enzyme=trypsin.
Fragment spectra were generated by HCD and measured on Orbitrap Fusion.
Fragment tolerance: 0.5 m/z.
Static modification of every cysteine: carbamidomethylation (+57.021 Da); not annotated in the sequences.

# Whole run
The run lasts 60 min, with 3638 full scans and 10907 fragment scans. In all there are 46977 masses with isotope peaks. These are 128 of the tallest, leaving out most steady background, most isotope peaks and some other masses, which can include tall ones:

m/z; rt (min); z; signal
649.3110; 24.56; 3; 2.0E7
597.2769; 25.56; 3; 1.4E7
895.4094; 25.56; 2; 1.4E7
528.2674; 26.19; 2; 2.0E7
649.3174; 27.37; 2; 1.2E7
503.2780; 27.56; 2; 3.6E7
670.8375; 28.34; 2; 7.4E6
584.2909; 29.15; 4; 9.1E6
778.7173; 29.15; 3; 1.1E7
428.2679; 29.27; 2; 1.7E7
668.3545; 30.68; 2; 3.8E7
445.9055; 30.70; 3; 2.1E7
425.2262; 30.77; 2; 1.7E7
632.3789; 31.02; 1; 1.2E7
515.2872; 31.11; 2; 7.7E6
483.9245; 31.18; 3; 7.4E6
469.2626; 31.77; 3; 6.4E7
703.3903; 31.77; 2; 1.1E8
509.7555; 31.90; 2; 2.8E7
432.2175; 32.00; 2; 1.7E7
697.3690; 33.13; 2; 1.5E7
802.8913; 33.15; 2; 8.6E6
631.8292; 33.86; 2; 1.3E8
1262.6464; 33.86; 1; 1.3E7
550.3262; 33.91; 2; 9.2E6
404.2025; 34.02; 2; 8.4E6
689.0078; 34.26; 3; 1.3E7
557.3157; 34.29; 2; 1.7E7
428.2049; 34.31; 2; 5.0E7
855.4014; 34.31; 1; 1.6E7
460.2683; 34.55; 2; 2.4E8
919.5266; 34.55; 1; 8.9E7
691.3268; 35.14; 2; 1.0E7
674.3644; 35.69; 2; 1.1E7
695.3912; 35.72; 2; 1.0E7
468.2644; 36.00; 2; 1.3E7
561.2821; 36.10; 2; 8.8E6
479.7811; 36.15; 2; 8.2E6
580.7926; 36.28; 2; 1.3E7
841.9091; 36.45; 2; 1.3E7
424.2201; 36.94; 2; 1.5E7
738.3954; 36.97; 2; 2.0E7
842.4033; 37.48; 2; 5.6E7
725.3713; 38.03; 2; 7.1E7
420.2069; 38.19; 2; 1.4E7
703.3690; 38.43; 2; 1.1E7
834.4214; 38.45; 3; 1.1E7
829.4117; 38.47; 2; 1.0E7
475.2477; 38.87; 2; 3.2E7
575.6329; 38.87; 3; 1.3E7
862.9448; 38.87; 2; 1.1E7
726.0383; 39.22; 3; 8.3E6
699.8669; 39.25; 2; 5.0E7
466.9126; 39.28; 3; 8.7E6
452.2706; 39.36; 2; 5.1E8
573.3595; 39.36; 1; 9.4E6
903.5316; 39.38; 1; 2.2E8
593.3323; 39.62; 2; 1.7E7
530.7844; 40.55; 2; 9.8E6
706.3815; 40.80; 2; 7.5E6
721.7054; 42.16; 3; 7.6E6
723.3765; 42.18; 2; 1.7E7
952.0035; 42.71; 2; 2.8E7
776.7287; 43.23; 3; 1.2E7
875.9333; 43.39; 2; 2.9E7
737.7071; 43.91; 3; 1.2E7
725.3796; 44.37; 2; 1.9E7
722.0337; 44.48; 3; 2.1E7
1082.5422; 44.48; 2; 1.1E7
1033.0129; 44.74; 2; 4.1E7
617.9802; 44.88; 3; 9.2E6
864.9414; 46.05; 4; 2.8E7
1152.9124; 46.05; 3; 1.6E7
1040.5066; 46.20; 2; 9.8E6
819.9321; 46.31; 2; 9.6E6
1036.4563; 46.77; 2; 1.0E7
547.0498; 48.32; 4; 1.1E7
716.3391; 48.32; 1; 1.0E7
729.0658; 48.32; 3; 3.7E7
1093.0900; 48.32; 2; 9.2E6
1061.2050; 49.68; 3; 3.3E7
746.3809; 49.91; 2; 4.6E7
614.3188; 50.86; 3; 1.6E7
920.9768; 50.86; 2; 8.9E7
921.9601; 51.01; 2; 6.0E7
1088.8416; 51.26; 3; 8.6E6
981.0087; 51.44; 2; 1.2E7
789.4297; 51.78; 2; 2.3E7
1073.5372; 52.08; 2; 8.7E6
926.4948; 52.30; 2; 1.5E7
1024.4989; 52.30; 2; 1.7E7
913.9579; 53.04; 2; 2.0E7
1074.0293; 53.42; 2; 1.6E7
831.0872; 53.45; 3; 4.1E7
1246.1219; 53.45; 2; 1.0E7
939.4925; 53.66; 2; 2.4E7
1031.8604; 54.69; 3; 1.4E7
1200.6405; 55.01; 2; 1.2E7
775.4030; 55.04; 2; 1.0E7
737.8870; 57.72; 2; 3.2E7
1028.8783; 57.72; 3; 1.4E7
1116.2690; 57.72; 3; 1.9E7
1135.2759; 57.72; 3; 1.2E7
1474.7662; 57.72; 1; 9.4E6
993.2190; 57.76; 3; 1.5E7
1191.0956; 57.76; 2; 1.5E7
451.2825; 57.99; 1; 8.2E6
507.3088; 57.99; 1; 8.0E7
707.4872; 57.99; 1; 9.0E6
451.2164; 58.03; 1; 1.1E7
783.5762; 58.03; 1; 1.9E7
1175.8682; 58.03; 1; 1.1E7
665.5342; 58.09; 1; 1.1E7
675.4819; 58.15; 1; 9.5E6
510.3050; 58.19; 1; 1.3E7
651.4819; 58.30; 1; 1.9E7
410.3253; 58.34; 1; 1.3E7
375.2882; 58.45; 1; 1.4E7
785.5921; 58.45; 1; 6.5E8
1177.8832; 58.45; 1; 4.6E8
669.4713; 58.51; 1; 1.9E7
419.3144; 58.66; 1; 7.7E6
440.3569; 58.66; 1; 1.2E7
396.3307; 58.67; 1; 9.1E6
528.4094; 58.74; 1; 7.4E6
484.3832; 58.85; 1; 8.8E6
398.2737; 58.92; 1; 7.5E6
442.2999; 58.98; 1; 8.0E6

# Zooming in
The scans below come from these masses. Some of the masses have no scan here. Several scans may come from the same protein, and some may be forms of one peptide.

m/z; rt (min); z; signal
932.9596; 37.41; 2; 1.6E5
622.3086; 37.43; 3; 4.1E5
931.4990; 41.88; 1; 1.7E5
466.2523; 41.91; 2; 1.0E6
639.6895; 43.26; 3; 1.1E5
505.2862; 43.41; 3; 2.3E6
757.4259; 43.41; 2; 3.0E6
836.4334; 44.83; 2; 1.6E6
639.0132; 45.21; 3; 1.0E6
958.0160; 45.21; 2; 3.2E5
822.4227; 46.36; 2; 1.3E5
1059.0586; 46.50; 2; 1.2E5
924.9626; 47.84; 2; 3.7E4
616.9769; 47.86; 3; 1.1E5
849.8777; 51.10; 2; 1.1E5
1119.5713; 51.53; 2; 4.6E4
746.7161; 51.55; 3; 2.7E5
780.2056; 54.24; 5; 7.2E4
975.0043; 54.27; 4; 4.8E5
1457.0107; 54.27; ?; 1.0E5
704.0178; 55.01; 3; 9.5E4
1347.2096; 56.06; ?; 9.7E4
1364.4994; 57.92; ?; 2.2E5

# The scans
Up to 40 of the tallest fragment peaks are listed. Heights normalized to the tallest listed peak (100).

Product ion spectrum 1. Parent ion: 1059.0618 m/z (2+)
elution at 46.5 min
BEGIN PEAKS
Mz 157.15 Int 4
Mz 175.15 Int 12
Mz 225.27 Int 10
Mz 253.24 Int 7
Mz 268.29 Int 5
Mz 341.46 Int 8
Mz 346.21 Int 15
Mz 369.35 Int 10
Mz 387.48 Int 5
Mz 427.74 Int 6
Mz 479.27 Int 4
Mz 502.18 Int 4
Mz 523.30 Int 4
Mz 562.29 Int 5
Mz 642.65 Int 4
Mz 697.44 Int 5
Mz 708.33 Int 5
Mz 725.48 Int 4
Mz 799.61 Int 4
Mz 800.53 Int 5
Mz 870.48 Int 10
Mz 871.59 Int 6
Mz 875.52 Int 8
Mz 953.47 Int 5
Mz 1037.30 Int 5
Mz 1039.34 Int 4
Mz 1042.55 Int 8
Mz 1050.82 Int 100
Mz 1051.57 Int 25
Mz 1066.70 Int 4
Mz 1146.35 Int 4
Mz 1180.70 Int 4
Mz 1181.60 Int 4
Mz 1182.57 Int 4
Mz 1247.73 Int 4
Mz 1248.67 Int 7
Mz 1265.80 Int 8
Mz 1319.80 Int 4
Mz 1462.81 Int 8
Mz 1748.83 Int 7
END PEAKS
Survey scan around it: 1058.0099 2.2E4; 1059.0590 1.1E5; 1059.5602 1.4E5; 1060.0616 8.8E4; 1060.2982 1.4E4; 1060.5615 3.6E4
What it could be:
  RLVPGFEAPVNLVYSEGNR | 99%
Interpreted peaks:
y1 175.15
y3 346.21
y5 562.29
y6 725.48
y9 1051.57
y11 1247.73
y16 1748.83
b3 369.35
b5 523.30
b7 799.61
b8 870.48
b10 1066.70
b11 1180.70
y1-H2O 157.15
y6-NH3 708.33
b2-NH3 253.24
a3 341.46
a12 1265.80
b8 iso1 871.59
b11 iso1 1181.60

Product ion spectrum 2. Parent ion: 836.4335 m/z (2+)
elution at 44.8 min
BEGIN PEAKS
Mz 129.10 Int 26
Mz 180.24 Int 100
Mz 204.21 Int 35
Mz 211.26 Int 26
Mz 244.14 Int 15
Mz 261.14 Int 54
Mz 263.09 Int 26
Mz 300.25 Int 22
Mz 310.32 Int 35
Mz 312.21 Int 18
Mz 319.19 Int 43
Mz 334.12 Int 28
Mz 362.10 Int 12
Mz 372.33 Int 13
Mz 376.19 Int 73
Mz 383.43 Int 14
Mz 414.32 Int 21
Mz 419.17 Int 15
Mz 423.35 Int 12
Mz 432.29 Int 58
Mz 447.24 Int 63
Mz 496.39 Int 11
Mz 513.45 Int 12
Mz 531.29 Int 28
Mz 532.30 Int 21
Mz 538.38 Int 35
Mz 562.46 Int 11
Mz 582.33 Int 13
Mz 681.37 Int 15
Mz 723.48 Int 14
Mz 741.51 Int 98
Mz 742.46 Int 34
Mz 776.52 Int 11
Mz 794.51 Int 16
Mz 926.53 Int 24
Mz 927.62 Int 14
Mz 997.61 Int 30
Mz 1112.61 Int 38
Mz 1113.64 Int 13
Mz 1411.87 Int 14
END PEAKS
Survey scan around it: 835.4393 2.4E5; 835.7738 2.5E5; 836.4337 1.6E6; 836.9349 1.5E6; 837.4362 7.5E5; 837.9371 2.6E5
What it could be:
  LM[+15.9949]DAIDAGQPLVLDGK | 99%
Interpreted peaks:
y2 204.21
y3 319.19
y4 432.29
y5 531.29
y7 741.51
y9 926.53
y10 997.61
y11 1112.61
y14 1411.87
b2 261.14
b3 376.19
b4 447.24
y1-H2O 129.10
y4-H2O 414.32
y7-H2O 723.48
b2-NH3 244.14
a4 419.17
y7 iso1 742.46
y9 iso1 927.62
y11 iso1 1113.64

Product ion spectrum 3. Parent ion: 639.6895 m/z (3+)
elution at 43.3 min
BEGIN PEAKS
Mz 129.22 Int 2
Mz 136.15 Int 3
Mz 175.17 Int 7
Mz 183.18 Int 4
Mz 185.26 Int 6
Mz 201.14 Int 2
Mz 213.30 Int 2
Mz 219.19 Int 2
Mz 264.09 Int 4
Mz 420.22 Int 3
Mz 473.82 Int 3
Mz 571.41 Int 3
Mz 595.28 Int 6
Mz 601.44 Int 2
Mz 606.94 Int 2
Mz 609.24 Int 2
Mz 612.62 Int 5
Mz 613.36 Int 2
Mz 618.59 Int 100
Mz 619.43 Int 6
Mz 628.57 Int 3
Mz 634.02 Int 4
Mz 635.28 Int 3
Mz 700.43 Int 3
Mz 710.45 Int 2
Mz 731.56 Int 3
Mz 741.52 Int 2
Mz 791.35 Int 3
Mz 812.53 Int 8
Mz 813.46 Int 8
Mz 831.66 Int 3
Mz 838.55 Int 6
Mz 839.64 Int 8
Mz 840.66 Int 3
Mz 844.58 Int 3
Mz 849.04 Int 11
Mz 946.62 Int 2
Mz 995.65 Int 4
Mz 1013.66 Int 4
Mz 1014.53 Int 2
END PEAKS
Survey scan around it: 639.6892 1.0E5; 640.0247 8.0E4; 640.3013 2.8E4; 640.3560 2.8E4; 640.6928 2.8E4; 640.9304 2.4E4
What it could be: no confident match

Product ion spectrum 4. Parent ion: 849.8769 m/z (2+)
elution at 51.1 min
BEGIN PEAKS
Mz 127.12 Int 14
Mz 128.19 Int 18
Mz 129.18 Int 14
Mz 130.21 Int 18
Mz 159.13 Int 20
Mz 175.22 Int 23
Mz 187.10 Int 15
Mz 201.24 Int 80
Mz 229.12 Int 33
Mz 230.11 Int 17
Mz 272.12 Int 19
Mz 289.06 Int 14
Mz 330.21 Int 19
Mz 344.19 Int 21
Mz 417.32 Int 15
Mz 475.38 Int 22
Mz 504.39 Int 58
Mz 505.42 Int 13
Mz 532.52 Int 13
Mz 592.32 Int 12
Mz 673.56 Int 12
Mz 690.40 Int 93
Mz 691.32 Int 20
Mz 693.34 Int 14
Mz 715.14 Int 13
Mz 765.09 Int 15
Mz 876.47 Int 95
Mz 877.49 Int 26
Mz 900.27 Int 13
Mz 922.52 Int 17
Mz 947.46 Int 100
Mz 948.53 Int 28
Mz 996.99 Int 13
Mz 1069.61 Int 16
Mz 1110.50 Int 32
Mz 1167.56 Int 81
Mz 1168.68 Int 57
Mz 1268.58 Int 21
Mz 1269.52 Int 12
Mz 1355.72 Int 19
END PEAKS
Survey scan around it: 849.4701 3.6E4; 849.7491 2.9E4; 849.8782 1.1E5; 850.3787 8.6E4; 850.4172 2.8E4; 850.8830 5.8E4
What it could be:
  DLDSTGYAWWSGNAR | 99%
Interpreted peaks:
y1 175.22
y4 417.32
y5 504.39
y6 690.40
y7 876.47
y8 947.46
y9 1110.50
y10 1167.56
y11 1268.58
y12 1355.72
b2 229.12
b3 344.19
a2 201.24
Imm-W 159.13
y5 iso1 505.42
y6 iso1 691.32
y7 iso1 877.49
y8 iso1 948.53
y10 iso1 1168.68
y11 iso1 1269.52

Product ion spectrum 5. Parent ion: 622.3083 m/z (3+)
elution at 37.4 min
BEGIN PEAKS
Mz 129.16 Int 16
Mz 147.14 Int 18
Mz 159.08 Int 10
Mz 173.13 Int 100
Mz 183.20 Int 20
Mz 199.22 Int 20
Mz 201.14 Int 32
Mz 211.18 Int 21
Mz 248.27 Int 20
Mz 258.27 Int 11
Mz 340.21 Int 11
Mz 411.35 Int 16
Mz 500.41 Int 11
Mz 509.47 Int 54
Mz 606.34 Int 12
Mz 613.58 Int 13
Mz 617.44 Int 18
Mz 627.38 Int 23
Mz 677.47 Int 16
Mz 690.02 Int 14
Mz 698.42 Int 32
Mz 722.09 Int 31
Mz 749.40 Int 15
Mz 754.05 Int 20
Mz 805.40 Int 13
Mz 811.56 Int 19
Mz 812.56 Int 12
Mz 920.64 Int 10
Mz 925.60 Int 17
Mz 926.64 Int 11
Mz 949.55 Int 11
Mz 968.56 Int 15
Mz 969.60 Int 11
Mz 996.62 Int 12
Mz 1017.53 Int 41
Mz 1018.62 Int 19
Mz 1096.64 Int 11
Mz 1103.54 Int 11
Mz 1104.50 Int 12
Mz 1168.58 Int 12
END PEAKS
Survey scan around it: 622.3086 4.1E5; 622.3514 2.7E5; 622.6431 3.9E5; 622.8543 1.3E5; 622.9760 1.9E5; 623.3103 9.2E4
What it could be:
  SLGTPLEAM[+15.9949]AEAVREM[+15.9949]K | 99%
Interpreted peaks:
y1 147.14
y6 749.40
y8 949.55
y9 1096.64
y13++ 754.05
b2 201.14
b3 258.27
b7 698.42
b14++ 722.09
y1-H2O 129.16
b2-H2O 183.20
a2 173.13

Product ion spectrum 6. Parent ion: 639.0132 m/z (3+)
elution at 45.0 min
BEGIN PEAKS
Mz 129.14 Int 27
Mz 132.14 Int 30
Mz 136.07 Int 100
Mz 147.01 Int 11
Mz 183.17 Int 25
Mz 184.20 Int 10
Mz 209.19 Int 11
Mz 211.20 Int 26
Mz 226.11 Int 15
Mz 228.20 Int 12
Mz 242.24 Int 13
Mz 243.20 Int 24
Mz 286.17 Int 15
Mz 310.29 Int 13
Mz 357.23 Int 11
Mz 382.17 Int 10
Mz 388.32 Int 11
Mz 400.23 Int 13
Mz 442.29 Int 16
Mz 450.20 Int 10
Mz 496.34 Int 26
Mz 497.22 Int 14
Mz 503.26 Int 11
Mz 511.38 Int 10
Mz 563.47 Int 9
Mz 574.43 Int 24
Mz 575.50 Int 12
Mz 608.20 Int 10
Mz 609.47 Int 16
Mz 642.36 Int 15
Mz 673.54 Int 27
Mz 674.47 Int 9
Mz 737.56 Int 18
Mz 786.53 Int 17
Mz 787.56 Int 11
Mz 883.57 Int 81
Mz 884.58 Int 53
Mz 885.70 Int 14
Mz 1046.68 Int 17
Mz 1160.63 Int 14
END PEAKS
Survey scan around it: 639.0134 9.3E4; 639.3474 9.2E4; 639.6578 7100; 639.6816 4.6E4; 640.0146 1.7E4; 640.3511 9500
What it could be:
  NQGGLGDINYPLVADLKK | 99%
Interpreted peaks:
y3 388.32
y4 503.26
y5 574.43
y6 673.54
y7 786.53
y8 883.57
y9 1046.68
y10 1160.63
b2 243.20
b4 357.23
b7 642.36
y1-H2O 129.14
b2-NH3 226.11
a5 or y8++ 442.29
Imm-Y 136.07
y5 iso1 575.50
y6 iso1 674.47
y8 iso1 884.58

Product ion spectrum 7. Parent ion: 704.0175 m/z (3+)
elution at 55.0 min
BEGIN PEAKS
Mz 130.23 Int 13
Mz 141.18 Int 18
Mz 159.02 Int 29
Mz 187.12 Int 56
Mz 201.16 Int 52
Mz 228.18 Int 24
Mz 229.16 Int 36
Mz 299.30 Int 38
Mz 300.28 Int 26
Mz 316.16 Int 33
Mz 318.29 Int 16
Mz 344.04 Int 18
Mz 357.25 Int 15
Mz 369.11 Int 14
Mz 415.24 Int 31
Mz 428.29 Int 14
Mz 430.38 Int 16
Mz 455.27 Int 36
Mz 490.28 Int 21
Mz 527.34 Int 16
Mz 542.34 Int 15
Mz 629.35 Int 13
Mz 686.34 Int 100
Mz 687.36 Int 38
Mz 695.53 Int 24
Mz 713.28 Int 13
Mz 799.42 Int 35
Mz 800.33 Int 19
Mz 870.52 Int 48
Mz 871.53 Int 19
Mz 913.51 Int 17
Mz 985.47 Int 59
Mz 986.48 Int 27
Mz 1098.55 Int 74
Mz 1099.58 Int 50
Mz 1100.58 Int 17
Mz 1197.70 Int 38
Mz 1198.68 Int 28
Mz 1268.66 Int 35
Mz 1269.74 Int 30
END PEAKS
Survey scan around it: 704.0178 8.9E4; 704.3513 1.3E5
What it could be:
  ADIDAEVQAVIDAIGSSHGGGK | 99%
Interpreted peaks:
y4 318.29
y5 455.27
y5++ 228.18
y6 542.34
y7 629.35
y8 686.34
y8++ 344.04
y9 799.42
y10 870.52
y11 985.47
y12 1098.55
y13 1197.70
y14 1268.66
b2 187.12
b4 415.24
b9 913.51
b14++ 713.28
a2 159.02
y8 iso1 687.36
y9 iso1 800.33
y10 iso1 871.53
y11 iso1 986.48
y12 iso1 1099.58
y13 iso1 1198.68
y14 iso1 1269.74

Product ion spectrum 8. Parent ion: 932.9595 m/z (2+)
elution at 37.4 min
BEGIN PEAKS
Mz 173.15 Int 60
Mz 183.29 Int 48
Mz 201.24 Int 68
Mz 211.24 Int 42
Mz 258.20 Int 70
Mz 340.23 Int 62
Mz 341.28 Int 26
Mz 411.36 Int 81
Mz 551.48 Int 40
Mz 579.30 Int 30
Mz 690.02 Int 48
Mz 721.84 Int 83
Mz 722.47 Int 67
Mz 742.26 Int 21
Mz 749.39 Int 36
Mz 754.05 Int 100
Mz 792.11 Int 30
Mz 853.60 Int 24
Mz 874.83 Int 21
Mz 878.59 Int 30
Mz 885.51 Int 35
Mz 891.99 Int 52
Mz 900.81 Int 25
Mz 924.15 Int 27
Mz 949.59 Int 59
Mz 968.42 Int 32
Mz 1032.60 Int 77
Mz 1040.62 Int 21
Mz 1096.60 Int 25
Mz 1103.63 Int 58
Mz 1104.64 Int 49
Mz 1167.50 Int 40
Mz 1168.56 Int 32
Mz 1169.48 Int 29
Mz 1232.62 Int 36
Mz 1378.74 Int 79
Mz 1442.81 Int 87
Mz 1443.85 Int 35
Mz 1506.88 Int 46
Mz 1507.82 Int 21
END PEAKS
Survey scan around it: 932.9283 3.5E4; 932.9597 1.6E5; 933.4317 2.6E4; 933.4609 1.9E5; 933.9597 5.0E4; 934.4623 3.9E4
Same neutral mass as scan 5, at another charge and at about the same time. Recurring here: that scan's b2, b3, y6, y8, y9 and y13++.
What it could be:
  SLGTPLEAM[+15.9949]AEAVREM[+15.9949]K | 99%
Interpreted peaks:
y4 579.30
y6 749.39
y7 878.59
y8 949.59
y9 1096.60
y10 1167.50
y13 1506.88
y13++ 754.05
b2 201.24
b3 258.20
b14 1442.81
b6-H2O 551.48
a2 173.15
prec-H2O++ 924.15
y10 iso1 1168.56
b14 iso1 1443.85
y13 iso1 1507.82

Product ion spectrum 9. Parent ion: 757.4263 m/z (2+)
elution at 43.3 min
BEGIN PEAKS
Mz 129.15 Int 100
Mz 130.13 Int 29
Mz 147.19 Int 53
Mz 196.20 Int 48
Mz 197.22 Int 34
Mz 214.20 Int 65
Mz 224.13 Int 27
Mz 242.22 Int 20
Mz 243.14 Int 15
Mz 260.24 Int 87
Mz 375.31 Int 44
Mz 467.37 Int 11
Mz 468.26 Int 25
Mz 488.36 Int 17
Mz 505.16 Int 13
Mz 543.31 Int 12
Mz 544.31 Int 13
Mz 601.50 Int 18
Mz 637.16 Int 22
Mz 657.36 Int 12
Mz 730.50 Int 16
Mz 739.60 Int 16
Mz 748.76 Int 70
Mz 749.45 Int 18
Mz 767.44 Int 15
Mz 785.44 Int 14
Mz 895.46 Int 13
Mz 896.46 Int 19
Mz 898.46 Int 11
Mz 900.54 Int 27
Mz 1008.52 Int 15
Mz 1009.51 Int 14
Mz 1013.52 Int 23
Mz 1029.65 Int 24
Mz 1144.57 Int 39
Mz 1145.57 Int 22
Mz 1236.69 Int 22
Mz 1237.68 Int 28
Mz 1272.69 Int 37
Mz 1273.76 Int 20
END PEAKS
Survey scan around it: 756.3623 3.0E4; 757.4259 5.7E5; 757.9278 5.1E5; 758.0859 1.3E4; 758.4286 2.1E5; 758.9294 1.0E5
What it could be:
  QIKDEGIELIDLK | 99%
Interpreted peaks:
y1 147.19
y2 260.24
y3 375.31
y4 488.36
y5 601.50
y6 730.50
y8 900.54
y9 1029.65
y10 1144.57
y11 1272.69
y11++ 637.16
b2 242.22
y1-H2O 129.15
b2-H2O 224.13
b4-H2O 467.37
b4-NH3 468.26
b7-NH3 767.44
b8-H2O 895.46
b8-NH3 896.46
b9-H2O 1008.52
b11-H2O 1236.69
b11-NH3 1237.68
a2 214.20
prec-H2O++ 748.76
y10 iso1 1145.57
y11 iso1 1273.76

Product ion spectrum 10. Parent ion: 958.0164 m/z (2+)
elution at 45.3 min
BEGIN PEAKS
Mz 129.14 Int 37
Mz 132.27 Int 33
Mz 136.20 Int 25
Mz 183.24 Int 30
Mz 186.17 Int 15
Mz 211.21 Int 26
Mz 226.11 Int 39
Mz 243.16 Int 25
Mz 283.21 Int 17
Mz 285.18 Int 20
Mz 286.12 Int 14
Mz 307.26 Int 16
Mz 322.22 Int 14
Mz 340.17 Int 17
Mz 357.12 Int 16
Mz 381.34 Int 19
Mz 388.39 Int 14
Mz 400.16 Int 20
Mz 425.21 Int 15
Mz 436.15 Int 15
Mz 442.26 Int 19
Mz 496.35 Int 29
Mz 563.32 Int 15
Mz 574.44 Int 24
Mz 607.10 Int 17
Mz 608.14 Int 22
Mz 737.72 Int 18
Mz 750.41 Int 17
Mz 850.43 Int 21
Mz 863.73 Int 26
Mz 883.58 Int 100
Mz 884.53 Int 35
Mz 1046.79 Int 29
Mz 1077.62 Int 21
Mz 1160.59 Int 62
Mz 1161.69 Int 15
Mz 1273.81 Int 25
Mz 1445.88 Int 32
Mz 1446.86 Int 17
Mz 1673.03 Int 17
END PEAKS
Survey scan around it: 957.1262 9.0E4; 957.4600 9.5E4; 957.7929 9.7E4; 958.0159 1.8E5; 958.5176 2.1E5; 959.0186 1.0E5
The same neutral mass as scan 6, in a different charge state and at about the same time. Recurring here: that scan's b2, b4, y3, y5, y8, y9 and y10.
What it could be:
  NQGGLGDINYPLVADLKK | 99%
Interpreted peaks:
y3 388.39
y5 574.44
y8 883.58
y9 1046.79
y10 1160.59
y11 1273.81
y13 1445.88
y16 1673.03
b2 243.16
b4 357.12
y1-H2O 129.14
b2-NH3 226.11
b3-NH3 283.21
b4-NH3 340.17
a5 442.26
Imm-Y 136.20
y8 iso1 884.53
y10 iso1 1161.69
y13 iso1 1446.86

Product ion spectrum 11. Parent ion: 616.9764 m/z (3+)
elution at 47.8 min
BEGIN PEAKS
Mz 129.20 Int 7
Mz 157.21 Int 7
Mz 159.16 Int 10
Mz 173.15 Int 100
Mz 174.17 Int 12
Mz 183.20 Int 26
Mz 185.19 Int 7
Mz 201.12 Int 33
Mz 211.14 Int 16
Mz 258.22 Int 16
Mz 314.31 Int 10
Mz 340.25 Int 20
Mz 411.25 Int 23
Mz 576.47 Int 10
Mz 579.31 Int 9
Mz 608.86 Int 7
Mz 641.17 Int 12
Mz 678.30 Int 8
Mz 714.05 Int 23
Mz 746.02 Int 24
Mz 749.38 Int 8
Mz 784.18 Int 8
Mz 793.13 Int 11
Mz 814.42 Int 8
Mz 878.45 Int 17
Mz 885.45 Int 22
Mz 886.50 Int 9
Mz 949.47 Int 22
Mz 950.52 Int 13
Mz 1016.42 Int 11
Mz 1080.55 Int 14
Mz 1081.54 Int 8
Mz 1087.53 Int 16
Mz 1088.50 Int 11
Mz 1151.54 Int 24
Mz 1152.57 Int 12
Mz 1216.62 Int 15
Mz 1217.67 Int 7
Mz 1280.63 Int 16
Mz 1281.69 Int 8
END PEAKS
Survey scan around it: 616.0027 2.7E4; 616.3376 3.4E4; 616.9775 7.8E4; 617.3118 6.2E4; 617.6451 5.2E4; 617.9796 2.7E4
Against scan 5, the neutral mass is about 16.00 Da lighter. The peaks in common include that scan's b2, b3, y6 and y8. Moved by the same mass, divided by the ion's charge: scan 5's b14++ to 714.05, y9 to 1080.55, y13++ to 746.02.
What it could be:
  SLGTPLEAMAEAVREM[+15.9949]K | 99%
Interpreted peaks:
y4 579.31
y5 678.30
y6 749.38
y7 878.45
y8 949.47
y9 1080.55
y10 1151.54
y10++ 576.47
y11 1280.63
y11++ 641.17
y13++ 746.02
b2 201.12
b3 258.22
b14++ 714.05
y1-H2O 129.20
b2-H2O 183.20
a2 173.15
y8 iso1 950.52
y9 iso1 1081.54
y10 iso1 1152.57
y11 iso1 1281.69

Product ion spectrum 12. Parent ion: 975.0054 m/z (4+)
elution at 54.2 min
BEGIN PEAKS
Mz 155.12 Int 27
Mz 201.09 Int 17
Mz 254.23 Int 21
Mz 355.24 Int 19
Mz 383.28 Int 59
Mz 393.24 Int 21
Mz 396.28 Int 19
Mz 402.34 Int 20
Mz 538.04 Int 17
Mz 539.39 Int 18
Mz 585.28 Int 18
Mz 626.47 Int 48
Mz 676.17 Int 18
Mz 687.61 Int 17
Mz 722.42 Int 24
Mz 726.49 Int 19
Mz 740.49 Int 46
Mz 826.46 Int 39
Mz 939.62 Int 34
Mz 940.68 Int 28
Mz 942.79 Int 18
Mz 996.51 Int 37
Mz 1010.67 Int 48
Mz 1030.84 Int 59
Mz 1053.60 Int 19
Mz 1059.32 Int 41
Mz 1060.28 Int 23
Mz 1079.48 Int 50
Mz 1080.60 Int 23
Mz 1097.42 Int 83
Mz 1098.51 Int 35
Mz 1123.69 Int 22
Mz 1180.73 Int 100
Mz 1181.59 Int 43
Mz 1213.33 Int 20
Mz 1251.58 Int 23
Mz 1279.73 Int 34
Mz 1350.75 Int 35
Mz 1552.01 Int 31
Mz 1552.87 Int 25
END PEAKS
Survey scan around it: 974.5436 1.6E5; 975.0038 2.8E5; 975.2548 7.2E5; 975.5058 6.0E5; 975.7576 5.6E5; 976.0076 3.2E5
What it could be:
  TPGHPETFETPGVEVTTGPLGAGISNAVGLAIAESHLAAK | 90%
Interpreted peaks:
y4 402.34
y5 539.39
y6 626.47
y8 826.46
y9 939.62
y10 1010.67
y11 1123.69
y12 1180.73
y13 1279.73
y16 1552.01
y22++ 1030.84
y22+++ 687.61
y23++ 1059.32
b4 393.24
b9 996.51
b10 1097.42
b12 1251.58
y2-NH3 201.09
b13++ or y14++ 676.17
b14++ or y24+++ 740.49
b10-H2O or b22-H2O++ 1079.48
y14 or b13 1350.75
b10 iso1 1098.51
y12 iso1 1181.59
y16 iso1 1552.87

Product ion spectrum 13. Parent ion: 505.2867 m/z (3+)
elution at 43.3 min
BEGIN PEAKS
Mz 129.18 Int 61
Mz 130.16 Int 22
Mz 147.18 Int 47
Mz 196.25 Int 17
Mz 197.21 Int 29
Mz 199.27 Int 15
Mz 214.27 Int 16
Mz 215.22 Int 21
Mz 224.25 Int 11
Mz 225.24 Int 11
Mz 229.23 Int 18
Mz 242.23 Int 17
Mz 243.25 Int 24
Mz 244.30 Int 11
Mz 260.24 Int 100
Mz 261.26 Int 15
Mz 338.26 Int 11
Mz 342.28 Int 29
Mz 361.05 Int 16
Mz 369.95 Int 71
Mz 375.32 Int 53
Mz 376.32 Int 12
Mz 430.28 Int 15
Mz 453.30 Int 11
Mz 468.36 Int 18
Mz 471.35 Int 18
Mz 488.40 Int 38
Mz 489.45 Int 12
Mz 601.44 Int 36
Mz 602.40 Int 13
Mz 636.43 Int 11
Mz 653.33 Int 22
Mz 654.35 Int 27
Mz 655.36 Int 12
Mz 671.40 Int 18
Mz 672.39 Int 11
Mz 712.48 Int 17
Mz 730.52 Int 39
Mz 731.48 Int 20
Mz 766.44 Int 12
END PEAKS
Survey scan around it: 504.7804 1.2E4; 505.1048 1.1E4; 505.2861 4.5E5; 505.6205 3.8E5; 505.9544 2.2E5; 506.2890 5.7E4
Same neutral mass as scan 9, in a different charge state and at about the same time. Recurring here: that scan's b2, y1, y2, y3, y4, y5 and y6.
What it could be:
  QIKDEGIELIDLK | 99%
Interpreted peaks:
y1 147.18
y2 260.24
y3 375.32
y4 488.40
y5 601.44
y6 730.52
b2 242.23
b6 671.40
y1-H2O 129.18
y4-NH3 471.35
y6-H2O 712.48
b2-H2O 224.25
b7-H2O 766.44
a2 214.27
a3 342.28
y2-NH3 or b4++ 243.25
y3 iso1 376.32
y4 iso1 489.45
y5 iso1 602.40
y6 iso1 731.48

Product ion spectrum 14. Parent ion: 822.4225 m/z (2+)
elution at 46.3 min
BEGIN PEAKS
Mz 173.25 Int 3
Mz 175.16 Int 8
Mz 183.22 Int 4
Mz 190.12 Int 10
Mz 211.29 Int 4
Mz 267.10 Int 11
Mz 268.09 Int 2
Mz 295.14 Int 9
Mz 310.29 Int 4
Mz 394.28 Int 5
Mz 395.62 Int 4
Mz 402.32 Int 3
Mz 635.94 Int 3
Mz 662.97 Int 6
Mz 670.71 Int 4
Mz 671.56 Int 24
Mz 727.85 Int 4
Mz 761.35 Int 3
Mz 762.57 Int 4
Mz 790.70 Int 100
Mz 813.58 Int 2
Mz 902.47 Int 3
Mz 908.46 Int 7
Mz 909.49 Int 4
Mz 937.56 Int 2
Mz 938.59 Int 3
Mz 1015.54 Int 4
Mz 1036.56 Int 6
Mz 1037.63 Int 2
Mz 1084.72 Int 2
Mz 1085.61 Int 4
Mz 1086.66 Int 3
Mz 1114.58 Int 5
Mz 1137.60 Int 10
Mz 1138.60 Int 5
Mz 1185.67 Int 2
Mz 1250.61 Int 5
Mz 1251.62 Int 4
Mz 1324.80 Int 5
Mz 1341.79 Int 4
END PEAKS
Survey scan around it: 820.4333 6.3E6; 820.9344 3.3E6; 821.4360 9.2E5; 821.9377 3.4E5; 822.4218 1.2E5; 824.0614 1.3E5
What it could be:
  [+42.0106]-M[+15.9949]IPIVIEESGRGER | 90%
Interpreted peaks:
y1 175.16
y7 790.70
y12 1341.79
y12++ 671.56
b1 190.12
y8-NH3 902.47
y9-NH3 1015.54
y10-NH3 1114.58
y12-NH3 1324.80
prec-H2O++ 813.58

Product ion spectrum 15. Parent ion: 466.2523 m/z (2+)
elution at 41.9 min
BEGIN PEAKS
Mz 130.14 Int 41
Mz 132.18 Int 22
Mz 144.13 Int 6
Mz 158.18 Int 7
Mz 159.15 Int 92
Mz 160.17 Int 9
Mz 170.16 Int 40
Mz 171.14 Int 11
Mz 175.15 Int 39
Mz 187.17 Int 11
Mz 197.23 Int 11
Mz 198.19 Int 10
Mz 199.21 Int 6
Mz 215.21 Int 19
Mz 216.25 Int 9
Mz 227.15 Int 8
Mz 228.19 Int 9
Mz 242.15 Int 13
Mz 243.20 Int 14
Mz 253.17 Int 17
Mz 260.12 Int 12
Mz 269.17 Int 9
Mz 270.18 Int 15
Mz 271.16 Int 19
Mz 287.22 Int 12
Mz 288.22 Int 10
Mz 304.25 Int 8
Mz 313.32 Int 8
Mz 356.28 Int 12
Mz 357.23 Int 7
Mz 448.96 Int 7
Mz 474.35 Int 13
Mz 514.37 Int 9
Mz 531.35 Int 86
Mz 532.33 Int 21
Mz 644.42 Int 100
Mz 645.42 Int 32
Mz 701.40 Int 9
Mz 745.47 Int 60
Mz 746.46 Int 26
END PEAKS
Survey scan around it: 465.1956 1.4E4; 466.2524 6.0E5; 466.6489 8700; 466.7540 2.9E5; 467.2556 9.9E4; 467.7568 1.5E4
What it could be:
  WTLGGIER | 99%
Interpreted peaks:
y1 175.15
y2 304.25
y4 474.35
y5 531.35
y6 644.42
y7 745.47
b2 288.22
y1-NH3 158.18
y2-NH3 287.22
b2-H2O 270.18
a2 260.12
y5 iso1 532.33
y6 iso1 645.42
y7 iso1 746.46

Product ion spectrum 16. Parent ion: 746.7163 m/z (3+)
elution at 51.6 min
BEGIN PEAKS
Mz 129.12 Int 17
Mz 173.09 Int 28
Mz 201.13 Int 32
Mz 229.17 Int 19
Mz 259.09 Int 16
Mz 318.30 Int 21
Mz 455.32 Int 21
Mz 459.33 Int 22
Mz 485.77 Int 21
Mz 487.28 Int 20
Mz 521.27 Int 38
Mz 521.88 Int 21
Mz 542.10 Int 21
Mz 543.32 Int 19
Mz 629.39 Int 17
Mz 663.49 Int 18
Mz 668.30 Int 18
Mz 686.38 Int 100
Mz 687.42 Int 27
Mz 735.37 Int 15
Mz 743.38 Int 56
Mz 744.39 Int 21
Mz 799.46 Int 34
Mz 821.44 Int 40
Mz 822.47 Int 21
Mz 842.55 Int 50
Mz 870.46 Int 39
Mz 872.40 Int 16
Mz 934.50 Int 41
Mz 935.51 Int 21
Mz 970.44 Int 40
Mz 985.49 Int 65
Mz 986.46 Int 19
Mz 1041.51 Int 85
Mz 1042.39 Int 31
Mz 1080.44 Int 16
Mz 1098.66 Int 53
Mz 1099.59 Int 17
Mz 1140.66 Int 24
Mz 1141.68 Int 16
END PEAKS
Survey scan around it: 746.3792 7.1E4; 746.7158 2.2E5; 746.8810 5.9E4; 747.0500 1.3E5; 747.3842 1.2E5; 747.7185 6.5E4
Compared with scan 7, this peptide measures about 128.10 Da heavier. Recurring here: that scan's y4, y5, y7, y8, y9, y10, y11 and y12. Moved by the same mass: scan 7's b9 to 1041.51 (b10 here).
What it could be:
  KADIDAEVQAVIDAIGSSHGGGK | 99%
Interpreted peaks:
y4 318.30
y5 455.32
y7 629.39
y8 686.38
y9 799.46
y10 870.46
y11 985.49
y12 1098.66
b7 743.38
b8 842.55
b9 970.44
b9++ 485.77
b10 1041.51
b10++ 521.27
b11 1140.66
y1-H2O 129.12
y8-H2O 668.30
y8 iso1 687.42
b7 iso1 744.39
y11 iso1 986.46
b10 iso1 1042.39
y12 iso1 1099.59
b11 iso1 1141.68

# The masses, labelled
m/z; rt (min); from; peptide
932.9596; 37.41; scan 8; SLGTPLEAM[+15.9949]AEAVREM[+15.9949]K
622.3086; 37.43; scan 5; SLGTPLEAM[+15.9949]AEAVREM[+15.9949]K
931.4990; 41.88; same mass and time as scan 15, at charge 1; WTLGGIER
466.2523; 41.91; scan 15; WTLGGIER
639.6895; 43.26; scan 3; no label
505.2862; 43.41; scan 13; QIKDEGIELIDLK
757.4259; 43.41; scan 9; QIKDEGIELIDLK
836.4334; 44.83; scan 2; LM[+15.9949]DAIDAGQPLVLDGK
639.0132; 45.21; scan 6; NQGGLGDINYPLVADLKK
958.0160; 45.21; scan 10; NQGGLGDINYPLVADLKK
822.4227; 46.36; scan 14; [+42.0106]-M[+15.9949]IPIVIEESGRGER
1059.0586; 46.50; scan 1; RLVPGFEAPVNLVYSEGNR
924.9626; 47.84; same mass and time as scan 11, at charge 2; SLGTPLEAMAEAVREM[+15.9949]K
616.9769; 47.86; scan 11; SLGTPLEAMAEAVREM[+15.9949]K
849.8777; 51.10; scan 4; DLDSTGYAWWSGNAR
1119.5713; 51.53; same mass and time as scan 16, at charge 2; KADIDAEVQAVIDAIGSSHGGGK
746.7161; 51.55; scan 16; KADIDAEVQAVIDAIGSSHGGGK
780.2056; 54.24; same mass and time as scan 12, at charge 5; TPGHPETFETPGVEVTTGPLGAGISNAVGLAIAESHLAAK
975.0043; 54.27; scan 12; TPGHPETFETPGVEVTTGPLGAGISNAVGLAIAESHLAAK
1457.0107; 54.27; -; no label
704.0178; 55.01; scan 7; ADIDAEVQAVIDAIGSSHGGGK
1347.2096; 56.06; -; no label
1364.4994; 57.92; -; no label